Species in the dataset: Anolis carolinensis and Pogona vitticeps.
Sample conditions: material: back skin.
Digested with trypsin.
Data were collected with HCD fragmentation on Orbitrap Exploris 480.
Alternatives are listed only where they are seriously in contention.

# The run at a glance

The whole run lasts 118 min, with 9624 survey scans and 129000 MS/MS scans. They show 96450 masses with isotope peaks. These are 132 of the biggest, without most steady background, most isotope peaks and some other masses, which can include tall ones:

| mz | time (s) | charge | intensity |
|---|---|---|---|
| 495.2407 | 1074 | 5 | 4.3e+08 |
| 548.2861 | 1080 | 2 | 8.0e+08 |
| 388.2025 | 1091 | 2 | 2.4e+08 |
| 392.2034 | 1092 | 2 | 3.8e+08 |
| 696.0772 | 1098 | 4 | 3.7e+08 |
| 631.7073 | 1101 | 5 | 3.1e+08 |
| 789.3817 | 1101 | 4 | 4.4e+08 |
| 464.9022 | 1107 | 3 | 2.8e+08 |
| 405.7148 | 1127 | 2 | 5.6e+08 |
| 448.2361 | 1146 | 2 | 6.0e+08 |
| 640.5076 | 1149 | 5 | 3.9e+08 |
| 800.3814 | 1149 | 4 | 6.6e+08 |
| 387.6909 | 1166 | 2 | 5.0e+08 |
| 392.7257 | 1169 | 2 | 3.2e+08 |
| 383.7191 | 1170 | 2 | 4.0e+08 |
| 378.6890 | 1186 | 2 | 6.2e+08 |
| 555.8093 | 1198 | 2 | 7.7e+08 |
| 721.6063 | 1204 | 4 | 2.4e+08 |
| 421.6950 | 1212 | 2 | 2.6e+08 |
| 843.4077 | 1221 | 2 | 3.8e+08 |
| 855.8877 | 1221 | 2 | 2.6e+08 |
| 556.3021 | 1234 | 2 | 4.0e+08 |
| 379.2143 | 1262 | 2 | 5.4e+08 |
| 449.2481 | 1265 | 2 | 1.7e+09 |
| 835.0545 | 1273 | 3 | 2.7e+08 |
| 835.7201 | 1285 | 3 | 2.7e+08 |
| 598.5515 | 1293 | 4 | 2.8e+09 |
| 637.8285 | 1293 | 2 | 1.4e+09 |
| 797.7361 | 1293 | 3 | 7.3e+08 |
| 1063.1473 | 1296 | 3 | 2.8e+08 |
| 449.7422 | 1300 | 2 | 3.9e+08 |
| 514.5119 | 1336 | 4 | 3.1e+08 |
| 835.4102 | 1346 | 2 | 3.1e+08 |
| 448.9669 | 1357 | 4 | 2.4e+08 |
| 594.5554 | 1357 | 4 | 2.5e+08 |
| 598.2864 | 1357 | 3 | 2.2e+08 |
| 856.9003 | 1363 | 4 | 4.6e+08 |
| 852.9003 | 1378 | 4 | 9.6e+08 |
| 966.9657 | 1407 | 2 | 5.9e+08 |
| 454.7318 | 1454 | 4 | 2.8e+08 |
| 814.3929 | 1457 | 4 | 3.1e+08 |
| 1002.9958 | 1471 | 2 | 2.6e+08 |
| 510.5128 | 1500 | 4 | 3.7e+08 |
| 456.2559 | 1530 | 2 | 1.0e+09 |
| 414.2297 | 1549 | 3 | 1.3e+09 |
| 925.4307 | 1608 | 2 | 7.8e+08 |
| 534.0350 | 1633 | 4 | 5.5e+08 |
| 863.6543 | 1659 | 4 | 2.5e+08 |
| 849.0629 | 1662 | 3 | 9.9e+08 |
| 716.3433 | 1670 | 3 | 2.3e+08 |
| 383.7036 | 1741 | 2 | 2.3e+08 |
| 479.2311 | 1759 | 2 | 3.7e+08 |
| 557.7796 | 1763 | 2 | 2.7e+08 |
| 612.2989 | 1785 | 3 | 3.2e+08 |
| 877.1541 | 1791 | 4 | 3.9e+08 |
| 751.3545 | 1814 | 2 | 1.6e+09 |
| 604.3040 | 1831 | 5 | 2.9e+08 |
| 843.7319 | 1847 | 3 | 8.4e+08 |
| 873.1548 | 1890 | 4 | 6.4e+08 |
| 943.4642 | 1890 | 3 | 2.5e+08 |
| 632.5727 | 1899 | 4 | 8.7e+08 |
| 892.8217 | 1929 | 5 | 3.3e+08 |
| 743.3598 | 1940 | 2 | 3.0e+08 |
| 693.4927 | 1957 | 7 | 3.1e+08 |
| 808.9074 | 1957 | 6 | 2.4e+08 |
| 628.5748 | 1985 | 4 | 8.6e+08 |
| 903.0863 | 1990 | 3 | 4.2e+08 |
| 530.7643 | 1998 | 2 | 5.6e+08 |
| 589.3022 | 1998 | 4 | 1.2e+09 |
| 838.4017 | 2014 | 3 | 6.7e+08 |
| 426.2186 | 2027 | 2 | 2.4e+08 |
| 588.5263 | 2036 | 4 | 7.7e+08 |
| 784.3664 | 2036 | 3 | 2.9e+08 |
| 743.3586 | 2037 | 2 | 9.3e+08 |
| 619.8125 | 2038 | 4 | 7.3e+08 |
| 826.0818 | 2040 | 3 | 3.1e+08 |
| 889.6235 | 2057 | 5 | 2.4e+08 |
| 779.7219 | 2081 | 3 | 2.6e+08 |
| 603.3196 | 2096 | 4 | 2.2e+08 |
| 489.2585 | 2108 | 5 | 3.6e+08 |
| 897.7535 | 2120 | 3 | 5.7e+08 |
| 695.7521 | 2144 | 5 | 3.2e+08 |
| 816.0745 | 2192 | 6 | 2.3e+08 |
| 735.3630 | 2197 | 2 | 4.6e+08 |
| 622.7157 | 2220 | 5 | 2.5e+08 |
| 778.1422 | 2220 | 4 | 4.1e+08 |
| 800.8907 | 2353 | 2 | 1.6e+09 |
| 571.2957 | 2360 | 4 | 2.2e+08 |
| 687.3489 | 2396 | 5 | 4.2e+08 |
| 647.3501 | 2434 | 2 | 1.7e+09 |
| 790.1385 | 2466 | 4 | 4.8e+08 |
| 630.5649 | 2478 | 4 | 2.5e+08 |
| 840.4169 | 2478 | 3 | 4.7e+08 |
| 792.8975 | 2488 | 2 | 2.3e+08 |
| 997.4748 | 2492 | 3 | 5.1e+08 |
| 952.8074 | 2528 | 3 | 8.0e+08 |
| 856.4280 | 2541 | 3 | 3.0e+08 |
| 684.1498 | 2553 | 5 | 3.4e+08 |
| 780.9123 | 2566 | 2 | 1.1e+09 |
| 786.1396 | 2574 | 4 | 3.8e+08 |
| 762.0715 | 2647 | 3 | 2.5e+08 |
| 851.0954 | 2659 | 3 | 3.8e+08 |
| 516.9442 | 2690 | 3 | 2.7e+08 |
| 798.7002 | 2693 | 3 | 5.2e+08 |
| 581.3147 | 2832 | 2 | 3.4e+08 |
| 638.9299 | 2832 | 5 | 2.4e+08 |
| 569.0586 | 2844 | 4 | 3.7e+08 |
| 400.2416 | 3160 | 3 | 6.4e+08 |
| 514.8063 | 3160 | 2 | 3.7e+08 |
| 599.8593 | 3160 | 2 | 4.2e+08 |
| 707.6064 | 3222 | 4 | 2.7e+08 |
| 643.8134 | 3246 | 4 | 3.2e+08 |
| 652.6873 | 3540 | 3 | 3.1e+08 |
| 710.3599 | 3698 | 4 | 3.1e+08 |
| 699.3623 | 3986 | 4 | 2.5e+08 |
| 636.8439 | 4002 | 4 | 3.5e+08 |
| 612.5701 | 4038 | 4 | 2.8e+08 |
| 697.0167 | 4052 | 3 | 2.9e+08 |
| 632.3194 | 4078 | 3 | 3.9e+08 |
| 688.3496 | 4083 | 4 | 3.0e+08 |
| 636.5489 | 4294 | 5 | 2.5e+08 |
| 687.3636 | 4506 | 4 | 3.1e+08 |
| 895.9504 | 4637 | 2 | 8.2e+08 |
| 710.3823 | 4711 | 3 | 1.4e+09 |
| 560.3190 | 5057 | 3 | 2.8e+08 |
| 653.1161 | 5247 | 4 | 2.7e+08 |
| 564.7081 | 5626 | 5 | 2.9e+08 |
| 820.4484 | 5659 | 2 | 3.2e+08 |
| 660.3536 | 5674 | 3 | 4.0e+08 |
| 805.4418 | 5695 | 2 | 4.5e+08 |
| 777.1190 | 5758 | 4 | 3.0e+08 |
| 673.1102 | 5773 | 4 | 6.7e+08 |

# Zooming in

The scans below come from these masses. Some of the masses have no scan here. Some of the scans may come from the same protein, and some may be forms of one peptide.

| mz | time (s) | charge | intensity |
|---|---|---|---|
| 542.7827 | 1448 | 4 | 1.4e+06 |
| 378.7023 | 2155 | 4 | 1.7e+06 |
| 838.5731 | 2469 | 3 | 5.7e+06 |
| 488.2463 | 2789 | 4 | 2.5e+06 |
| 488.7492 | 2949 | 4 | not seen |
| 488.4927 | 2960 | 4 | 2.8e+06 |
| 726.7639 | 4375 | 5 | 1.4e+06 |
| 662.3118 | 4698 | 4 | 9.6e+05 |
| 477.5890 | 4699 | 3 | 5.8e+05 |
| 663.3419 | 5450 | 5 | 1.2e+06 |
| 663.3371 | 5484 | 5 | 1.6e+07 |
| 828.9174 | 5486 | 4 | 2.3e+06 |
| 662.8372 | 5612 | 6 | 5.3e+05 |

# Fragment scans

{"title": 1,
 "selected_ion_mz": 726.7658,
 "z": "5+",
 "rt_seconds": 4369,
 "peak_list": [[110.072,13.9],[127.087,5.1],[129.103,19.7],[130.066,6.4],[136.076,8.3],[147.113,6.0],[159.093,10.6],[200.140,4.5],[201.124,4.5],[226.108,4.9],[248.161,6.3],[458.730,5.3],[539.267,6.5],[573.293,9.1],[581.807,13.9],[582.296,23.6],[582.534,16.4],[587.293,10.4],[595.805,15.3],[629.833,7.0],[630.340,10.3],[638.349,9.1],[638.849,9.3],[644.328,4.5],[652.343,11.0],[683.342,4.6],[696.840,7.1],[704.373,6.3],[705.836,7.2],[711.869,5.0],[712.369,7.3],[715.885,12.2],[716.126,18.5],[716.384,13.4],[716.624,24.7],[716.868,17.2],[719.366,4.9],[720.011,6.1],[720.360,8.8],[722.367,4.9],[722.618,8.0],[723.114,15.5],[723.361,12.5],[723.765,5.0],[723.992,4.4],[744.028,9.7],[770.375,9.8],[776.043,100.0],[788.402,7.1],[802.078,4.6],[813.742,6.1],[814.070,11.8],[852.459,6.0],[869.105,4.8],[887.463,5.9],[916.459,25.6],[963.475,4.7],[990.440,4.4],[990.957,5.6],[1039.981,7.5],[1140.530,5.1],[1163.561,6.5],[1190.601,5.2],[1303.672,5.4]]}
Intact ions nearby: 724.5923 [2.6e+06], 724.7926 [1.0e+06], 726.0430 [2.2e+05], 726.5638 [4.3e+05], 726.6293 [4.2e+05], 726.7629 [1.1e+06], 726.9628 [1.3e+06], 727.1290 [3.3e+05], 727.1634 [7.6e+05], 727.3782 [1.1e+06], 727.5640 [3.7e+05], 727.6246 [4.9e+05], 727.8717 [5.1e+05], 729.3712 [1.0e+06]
Identified fragments:
147.11  y1
248.16  y2
704.37  y6
916.46  y8
458.73  y8(2+)
1140.53  y10
719.37  y13(2+)
720.01  y19(3+)
1163.56  y21(2+)
776.04  y21(3+)
813.74  y22(3+)
963.48  b7
539.27  b8(2+)
1190.60  b9
595.81  b9(2+)
1303.67  b10
652.34  b10(2+)
129.10  y1-18
573.29  y5-17
630.34  b5-18
587.29  b9-17(2+)
201.12  int(SL)
110.07  immonium H
136.08  immonium Y
159.09  immonium W
814.07  y22(3+) M+1
Proposed sequence: ARKEYWENLLPASGRPYC[Carbamidomethyl]PSLSHPDNWGVTK picked at isotope +1, probability 0.90

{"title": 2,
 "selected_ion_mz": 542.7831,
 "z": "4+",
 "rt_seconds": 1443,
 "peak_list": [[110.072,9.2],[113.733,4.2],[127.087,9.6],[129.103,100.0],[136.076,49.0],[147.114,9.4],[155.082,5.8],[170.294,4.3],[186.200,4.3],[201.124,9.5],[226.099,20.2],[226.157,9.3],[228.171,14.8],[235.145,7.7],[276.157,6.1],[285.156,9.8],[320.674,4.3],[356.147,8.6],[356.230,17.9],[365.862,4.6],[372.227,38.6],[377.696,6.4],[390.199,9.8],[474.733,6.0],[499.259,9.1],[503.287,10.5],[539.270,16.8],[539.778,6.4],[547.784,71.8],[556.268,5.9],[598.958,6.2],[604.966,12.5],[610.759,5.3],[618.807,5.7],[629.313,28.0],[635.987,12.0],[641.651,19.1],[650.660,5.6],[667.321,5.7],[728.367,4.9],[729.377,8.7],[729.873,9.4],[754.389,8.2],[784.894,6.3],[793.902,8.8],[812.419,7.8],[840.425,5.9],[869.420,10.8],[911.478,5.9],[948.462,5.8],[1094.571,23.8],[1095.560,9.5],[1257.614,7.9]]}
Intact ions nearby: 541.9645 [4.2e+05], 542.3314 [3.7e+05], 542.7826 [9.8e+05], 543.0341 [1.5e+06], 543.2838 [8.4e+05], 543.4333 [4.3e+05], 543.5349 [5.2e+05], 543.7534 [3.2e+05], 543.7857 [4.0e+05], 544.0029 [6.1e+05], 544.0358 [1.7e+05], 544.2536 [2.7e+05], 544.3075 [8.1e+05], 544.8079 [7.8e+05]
Identified fragments:
147.11  y1
276.16  y2
390.20  y3
503.29  y4
320.67  y5(2+)
754.39  y6
377.70  y6(2+)
869.42  y7
499.26  y8(2+)
1094.57  y9
547.78  y9(2+)
1257.61  y10
629.31  y10(2+)
729.38  y12(2+)
793.90  y13(2+)
604.97  y15(3+)
228.17  b2
356.23  b3
812.42  b7
911.48  b8
129.10  y1-18
539.27  y9-17(2+)
784.89  y13-18(2+)
201.12  int(TV)
226.16  int(PK)
356.15  int(PEE)
110.07  immonium H
136.08  immonium Y
729.87  y12(2+) M+1
Proposed sequence: VKQPEETVYPKDNHLNEK, probability 0.99

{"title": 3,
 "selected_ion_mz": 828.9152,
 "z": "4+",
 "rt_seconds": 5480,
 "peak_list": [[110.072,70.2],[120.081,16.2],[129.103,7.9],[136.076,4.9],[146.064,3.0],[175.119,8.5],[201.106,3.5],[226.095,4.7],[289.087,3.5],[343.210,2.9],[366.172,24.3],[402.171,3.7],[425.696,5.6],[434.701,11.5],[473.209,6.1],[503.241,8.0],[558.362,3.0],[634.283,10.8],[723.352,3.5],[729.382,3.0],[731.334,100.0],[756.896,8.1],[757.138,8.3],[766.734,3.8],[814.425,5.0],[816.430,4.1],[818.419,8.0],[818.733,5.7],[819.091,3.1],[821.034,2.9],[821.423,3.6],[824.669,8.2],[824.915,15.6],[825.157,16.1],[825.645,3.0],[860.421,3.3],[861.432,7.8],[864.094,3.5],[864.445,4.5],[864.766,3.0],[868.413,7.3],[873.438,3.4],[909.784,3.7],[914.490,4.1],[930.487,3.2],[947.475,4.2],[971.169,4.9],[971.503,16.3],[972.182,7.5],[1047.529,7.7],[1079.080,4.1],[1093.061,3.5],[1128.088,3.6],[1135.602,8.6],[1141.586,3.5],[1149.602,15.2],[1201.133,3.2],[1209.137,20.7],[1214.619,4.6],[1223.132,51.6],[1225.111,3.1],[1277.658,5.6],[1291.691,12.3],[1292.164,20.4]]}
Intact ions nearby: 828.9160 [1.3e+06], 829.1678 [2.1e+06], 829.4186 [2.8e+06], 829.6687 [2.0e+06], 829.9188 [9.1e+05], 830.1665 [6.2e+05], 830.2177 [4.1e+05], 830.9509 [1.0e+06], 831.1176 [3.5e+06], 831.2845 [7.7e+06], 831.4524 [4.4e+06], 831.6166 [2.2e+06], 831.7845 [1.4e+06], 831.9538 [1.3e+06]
Identified fragments:
175.12  y1
343.21  y3
503.24  y4
634.28  y5
731.33  y6
366.17  y6(2+)
434.70  y7(2+)
818.42  y20(3+)
909.78  y22(3+)
971.17  y24(3+)
756.90  y25(4+)
289.09  b2
402.17  b3
473.21  b4
723.35  b6
1093.06  b18(2+)
1149.60  b19(2+)
766.73  b19(3+)
1223.13  b20(2+)
1214.62  b20-17(2+)
146.06  a1
110.07  immonium H
120.08  immonium F
971.50  y24(3+) M+1
Proposed sequence: [Acetyl]-MDIAIHHPWLRRPMGFPSLFHPMC[Carbamidomethyl]PAR, probability 0.99

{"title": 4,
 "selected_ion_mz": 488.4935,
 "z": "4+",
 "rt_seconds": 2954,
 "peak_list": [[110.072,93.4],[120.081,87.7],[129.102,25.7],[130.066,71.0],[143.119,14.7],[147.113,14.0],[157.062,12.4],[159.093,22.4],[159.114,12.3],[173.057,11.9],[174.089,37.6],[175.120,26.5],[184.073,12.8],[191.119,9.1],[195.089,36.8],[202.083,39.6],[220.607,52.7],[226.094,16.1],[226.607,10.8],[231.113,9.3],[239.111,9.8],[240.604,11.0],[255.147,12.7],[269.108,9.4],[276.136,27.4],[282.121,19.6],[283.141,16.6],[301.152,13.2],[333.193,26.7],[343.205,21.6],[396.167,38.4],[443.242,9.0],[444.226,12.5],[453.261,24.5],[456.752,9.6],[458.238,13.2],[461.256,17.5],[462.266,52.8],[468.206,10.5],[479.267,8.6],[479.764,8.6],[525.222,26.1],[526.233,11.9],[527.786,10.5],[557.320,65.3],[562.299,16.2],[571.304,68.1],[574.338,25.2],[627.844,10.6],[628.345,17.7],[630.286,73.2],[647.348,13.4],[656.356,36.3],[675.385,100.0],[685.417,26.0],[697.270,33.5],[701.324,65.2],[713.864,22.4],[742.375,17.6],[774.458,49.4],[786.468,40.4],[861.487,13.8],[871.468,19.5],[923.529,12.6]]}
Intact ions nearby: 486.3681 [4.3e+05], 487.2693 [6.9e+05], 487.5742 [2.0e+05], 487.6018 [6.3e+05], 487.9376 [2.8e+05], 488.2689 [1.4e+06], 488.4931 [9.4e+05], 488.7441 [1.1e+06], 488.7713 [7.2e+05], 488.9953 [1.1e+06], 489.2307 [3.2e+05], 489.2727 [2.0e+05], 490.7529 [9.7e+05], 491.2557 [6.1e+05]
Identified fragments:
175.12  y1
557.32  y4
685.42  y5
786.47  y6
923.53  y7
462.27  y7(2+)
527.79  y8(2+)
571.30  y9(2+)
627.84  y10(2+)
656.36  y11(2+)
713.86  y12(2+)
742.38  y13(2+)
195.09  b2
282.12  b3
468.21  b4
525.22  b5
697.27  b7
443.24  y3-17
453.26  y7-18(2+)
562.30  y9-18(2+)
647.35  y11-18(2+)
173.06  int(GN[Deamidated])
269.11  int(MH)
110.07  immonium H
159.09  immonium W
Proposed sequence: HGSWGN[Deamidated]GLSMHTKPWVR, probability 0.99

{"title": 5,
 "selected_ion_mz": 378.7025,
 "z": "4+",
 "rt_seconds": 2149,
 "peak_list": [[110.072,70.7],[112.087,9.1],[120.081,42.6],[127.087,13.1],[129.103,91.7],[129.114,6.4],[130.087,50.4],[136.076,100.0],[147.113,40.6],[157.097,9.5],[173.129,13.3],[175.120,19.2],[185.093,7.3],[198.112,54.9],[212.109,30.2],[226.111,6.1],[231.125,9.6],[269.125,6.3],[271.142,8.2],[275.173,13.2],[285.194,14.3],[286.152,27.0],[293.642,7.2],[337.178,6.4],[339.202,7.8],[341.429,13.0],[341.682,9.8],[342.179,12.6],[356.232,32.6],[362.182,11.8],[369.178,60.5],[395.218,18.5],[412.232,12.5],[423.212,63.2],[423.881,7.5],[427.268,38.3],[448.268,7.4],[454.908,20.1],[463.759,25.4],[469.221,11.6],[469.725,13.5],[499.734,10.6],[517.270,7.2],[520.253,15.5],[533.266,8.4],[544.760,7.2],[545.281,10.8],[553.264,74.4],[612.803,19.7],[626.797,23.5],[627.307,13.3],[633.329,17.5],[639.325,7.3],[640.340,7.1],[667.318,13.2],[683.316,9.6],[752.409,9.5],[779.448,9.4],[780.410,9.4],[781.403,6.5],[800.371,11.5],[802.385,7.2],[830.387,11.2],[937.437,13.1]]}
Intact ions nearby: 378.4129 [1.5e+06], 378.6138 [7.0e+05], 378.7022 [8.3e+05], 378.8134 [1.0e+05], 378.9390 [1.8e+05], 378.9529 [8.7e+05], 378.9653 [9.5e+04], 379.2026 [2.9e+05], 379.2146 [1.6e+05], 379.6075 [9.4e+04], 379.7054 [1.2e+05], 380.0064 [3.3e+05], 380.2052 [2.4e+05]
Identified fragments:
147.11  y1
779.45  y6
463.76  y7(2+)
286.15  b2
423.21  b3
212.11  b3(2+)
293.64  b4(2+)
553.26  b8(2+)
369.18  b8(3+)
626.80  b9(2+)
129.10  y1-18
130.09  y1-17
269.13  b2-17
129.11  a1
395.22  a3
520.25  int(FTRD)
110.07  immonium H
112.09  immonium R-17
120.08  immonium F
136.08  immonium Y
Proposed sequence: REHYFTRDFIK, probability 0.99

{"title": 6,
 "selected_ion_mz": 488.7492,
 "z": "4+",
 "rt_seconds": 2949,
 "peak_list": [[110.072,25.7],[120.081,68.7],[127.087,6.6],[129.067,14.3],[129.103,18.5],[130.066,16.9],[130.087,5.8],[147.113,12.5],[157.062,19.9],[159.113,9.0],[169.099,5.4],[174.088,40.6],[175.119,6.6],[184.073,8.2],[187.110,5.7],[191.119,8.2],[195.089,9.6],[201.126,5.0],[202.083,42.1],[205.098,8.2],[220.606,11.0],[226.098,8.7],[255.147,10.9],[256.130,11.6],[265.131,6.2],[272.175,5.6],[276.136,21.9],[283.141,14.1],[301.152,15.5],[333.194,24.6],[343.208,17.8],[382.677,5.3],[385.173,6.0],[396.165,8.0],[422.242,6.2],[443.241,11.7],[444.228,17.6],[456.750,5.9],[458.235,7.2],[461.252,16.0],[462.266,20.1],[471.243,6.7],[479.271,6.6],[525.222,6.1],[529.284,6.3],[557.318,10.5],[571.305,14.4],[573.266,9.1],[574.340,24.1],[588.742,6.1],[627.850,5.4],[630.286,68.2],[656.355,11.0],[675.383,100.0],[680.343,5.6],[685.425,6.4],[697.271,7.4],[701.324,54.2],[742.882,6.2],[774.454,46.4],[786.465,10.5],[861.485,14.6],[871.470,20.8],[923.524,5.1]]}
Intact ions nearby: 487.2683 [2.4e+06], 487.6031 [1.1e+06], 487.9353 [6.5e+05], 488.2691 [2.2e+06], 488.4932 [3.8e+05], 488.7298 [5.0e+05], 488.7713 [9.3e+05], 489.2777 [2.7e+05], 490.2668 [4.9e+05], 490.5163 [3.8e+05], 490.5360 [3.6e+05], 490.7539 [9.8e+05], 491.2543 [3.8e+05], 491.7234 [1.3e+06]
Identified fragments:
175.12  y1
557.32  y4
685.43  y5
343.21  y5(2+)
786.47  y6
923.52  y7
462.27  y7(2+)
571.31  y9(2+)
627.85  y10(2+)
656.36  y11(2+)
195.09  b2
525.22  b5
443.24  y3-17
110.07  immonium H
Proposed sequence: HGSWGNGLSMHTKPWVR picked at isotope +2, probability 0.80; alternatively HGSWGN[Deamidated]GLSMHTKPWVR picked at isotope +1, probability 0.20
Either deamidation, or the instrument picked a heavier isotope.

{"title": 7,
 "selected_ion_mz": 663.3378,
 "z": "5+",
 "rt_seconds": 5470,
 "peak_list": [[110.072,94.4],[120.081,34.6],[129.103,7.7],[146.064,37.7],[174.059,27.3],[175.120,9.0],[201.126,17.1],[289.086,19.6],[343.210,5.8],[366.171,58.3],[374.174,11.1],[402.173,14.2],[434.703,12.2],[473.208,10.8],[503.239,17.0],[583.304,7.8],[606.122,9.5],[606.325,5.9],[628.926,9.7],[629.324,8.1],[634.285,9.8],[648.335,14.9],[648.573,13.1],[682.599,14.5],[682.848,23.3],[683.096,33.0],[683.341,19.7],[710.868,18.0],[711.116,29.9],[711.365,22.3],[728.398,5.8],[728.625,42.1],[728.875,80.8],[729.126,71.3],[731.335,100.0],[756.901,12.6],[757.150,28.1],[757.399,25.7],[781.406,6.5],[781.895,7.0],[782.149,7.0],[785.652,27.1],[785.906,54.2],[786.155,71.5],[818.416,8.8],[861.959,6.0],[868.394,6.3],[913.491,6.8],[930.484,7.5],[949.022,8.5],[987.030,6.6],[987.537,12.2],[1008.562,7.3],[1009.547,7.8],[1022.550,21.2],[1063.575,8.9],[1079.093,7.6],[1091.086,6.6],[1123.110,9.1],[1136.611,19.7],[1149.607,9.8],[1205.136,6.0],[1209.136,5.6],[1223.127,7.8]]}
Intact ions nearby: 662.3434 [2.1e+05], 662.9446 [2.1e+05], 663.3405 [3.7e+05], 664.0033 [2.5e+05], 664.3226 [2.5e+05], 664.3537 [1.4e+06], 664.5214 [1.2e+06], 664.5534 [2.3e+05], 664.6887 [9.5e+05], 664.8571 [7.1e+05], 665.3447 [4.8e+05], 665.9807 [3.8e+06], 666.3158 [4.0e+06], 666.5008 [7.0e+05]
Same neutral mass as scan 3, at another charge and at about the same time. The peaks in common include scan 3's y1, y3, y4, y5, y6, y6(2+), y7(2+) and y20(3+).
Identified fragments:
175.12  y1
343.21  y3
503.24  y4
634.29  y5
731.34  y6
366.17  y6(2+)
868.39  y7
434.70  y7(2+)
818.42  y20(3+)
174.06  b1
289.09  b2
402.17  b3
473.21  b4
1149.61  b19(2+)
1223.13  b20(2+)
146.06  a1
374.17  a3
110.07  immonium H
120.08  immonium F
Proposed sequence: [Acetyl]-MDIAIHHPWLRRPMGFPSLFHPMC[Carbamidomethyl]PAR, probability 0.90

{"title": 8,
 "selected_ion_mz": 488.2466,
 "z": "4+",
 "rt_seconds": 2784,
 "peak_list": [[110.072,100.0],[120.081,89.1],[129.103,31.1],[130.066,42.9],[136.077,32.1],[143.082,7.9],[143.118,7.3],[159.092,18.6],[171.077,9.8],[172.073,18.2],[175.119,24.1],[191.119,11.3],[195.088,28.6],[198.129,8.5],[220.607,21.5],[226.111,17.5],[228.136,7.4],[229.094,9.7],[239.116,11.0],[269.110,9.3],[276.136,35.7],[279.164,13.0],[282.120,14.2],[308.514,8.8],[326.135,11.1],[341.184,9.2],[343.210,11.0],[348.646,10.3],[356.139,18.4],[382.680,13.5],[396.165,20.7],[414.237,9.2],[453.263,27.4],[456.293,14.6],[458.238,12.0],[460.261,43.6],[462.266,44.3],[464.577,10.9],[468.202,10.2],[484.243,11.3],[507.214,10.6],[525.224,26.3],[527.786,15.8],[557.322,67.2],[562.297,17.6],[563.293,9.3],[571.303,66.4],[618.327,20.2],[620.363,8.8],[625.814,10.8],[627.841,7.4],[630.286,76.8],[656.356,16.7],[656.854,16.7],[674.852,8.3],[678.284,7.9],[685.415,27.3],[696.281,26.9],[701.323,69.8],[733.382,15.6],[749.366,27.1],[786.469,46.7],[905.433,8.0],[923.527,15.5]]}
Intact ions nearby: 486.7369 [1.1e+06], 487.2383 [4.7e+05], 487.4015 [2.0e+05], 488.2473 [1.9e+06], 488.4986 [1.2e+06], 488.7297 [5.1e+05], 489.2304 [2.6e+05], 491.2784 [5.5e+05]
Relative to scan 4, the neutral mass is about 0.99 Da lighter. Shared peaks include that scan's y5, y6, y7, y7(2+), y8(2+), y9(2+), y10(2+) and y11(2+). Shifted by that mass: scan 4's b7 to 696.28.
Identified fragments:
175.12  y1
460.26  y3
557.32  y4
279.16  y4(2+)
685.42  y5
343.21  y5(2+)
786.47  y6
923.53  y7
462.27  y7(2+)
308.51  y7(3+)
527.79  y8(2+)
571.30  y9(2+)
627.84  y10(2+)
656.36  y11(2+)
195.09  b2
282.12  b3
468.20  b4
525.22  b5
696.28  b7
348.65  b7(2+)
453.26  y7-18(2+)
562.30  y9-18(2+)
733.38  y13-17(2+)
507.21  b5-18
678.28  b7-18
172.07  int(GN)
229.09  int(GNG)
239.12  int(HT)
269.11  int(MH)
356.14  int(SMH)
110.07  immonium H
159.09  immonium W
656.85  y11(2+) M+1
Proposed sequence: HGSWGNGLSMHTKPWVR, probability 0.99

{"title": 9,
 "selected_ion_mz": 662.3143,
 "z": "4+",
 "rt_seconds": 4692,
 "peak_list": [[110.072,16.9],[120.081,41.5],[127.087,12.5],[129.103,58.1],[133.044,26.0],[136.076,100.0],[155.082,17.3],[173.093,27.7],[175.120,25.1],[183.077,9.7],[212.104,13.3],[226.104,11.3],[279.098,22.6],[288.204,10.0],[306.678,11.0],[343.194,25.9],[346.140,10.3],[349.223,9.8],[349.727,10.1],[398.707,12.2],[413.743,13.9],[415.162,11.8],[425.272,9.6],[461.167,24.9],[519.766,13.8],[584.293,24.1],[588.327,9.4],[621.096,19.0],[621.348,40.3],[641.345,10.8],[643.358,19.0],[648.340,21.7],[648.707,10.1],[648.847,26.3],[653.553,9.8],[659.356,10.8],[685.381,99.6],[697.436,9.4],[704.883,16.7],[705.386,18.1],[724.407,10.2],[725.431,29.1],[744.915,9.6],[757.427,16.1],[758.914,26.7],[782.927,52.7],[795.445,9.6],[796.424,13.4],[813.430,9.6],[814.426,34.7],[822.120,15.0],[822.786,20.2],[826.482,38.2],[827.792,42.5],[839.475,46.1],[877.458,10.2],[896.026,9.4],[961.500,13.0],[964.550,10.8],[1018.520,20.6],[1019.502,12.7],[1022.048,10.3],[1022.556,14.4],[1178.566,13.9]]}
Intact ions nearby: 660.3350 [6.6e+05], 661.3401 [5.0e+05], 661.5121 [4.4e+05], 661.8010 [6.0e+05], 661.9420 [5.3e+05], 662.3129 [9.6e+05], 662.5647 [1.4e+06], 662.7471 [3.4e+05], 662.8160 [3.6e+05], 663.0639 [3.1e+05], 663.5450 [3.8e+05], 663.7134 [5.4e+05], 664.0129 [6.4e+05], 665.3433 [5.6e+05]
Identified fragments:
175.12  y1
288.20  y2
588.33  y4
685.38  y5
343.19  y5(2+)
814.43  y6
961.50  y7
1018.52  y8
398.71  y6-18(2+)
183.08  b2-18
346.14  b3-18
461.17  b4-18
173.09  a2
110.07  immonium H
120.08  immonium F
133.04  immonium C(cam)
136.08  immonium Y
Proposed sequence: EAYDLGIRYIGGC[Carbamidomethyl]C[Carbamidomethyl]GFEPYHIR, probability 0.90

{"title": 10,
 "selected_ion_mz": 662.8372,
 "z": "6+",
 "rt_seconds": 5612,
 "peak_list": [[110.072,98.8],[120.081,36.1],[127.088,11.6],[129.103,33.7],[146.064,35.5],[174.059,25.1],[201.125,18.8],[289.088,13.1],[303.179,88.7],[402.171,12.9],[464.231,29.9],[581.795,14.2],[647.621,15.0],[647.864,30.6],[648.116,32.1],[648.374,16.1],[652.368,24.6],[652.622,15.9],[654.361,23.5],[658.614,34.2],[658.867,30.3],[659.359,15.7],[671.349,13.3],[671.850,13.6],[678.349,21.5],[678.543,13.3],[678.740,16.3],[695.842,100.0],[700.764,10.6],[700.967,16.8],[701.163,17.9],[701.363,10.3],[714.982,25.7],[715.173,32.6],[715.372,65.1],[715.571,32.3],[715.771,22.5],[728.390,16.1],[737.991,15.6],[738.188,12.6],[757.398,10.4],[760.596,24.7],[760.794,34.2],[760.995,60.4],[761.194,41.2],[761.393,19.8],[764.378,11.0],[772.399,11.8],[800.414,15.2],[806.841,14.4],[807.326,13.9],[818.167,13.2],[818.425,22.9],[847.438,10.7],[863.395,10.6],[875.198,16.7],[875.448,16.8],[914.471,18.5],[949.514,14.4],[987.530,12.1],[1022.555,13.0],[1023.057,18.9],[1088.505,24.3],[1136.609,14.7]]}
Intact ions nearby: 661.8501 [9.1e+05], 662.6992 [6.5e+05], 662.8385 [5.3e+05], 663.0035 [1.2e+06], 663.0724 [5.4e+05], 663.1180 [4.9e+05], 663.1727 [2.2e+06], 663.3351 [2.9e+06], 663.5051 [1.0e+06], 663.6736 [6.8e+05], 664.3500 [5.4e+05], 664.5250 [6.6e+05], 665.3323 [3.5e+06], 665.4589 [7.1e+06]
Relative to scan 7, this peptide measures about 659.33 Da heavier. Recurring here: scan 7's b1, b2 and b3. Shifted by that mass, divided by the ion's charge: that scan's y6(2+) to 695.84 (y11(2+) here), y7(2+) to 764.38 (y12(2+) here).
Identified fragments:
303.18  y2
581.80  y9(2+)
695.84  y11(2+)
464.23  y11(3+)
764.38  y12(2+)
174.06  b1
289.09  b2
402.17  b3
146.06  a1
110.07  immonium H
120.08  immonium F
Proposed sequence: [Acetyl]-MDIAIHHPWLRRPMGFPSLFHPMC[Carbamidomethyl]PARLFDQR, probability 0.90

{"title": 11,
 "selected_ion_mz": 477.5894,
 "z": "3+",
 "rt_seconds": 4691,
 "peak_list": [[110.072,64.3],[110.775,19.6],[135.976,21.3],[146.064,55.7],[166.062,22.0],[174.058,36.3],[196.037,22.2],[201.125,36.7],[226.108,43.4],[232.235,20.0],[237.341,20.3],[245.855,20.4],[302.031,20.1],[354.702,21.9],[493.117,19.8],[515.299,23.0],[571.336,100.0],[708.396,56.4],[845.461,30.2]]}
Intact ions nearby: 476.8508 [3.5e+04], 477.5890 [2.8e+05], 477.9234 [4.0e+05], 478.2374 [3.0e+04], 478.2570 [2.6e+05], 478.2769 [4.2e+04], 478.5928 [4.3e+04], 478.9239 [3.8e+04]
Identified fragments:
571.34  y4
708.40  y5
354.70  y5(2+)
845.46  y6
515.30  y8(2+)
174.06  b1
146.06  a1
110.07  immonium H
Proposed sequence: [Acetyl]-MDIAIHHPWLR, probability 0.90

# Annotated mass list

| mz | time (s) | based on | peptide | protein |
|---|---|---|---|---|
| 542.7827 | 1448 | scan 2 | VKQPEETVYPKDNHLNEK | MACROD1 |
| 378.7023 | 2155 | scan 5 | REHYFTRDFIK | MACROD1 |
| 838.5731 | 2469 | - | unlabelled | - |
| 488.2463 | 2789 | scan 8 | HGSWGNGLSMHTKPWVR | Betaine--homocysteine S-methyltransferase 1 (A0A6J0SSM7) |
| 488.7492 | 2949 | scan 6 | HGSWGNGLSMHTKPWVR picked at isotope +2 (uncertain) | Betaine--homocysteine S-methyltransferase 1 (A0A6J0SSM7) |
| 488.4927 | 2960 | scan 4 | HGSWGN[Deamidated]GLSMHTKPWVR | Betaine--homocysteine S-methyltransferase 1 (A0A6J0SSM7) |
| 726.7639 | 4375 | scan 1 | ARKEYWENLLPASGRPYC[Carbamidomethyl]PSLSHPDNWGVTK picked at isotope +1 | Betaine--homocysteine S-methyltransferase 1 (A0A6J0SSM7) |
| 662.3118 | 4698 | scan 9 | EAYDLGIRYIGGC[Carbamidomethyl]C[Carbamidomethyl]GFEPYHIR | Betaine--homocysteine S-methyltransferase 1 (A0A6J0SSM7) |
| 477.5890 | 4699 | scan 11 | [Acetyl]-MDIAIHHPWLR | HSPB6 |
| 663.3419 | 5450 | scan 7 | [Acetyl]-MDIAIHHPWLRRPMGFPSLFHPMC[Carbamidomethyl]PAR | HSPB6 |
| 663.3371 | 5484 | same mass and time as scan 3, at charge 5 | [Acetyl]-MDIAIHHPWLRRPMGFPSLFHPMC[Carbamidomethyl]PAR | HSPB6 |
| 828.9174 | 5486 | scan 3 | [Acetyl]-MDIAIHHPWLRRPMGFPSLFHPMC[Carbamidomethyl]PAR | HSPB6 |
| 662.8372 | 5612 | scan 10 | [Acetyl]-MDIAIHHPWLRRPMGFPSLFHPMC[Carbamidomethyl]PARLFDQR | HSPB6 |

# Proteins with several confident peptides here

- Scans 1, 4, 6, 8 and 9: 3 peptides of Betaine--homocysteine S-methyltransferase 1 (LOC110073962, A0A6J0SSM7). These scans cover residues 288-309, 329-345 and 348-378 of its 410 residues.
- Scans 2 and 5: 2 peptides of ADP-ribose glycohydrolase MACROD1 isoform X1 (MACROD1, A0ABM5F3R2). These scans cover residues 100-110 and 126-143 of its 326 residues.
- Scans 3, 7, 10 and 11: 3 peptides of Heat shock protein beta-6 (HSPB6, A0A6J0VBQ9). These scans cover residues 1-32 of its 171 residues.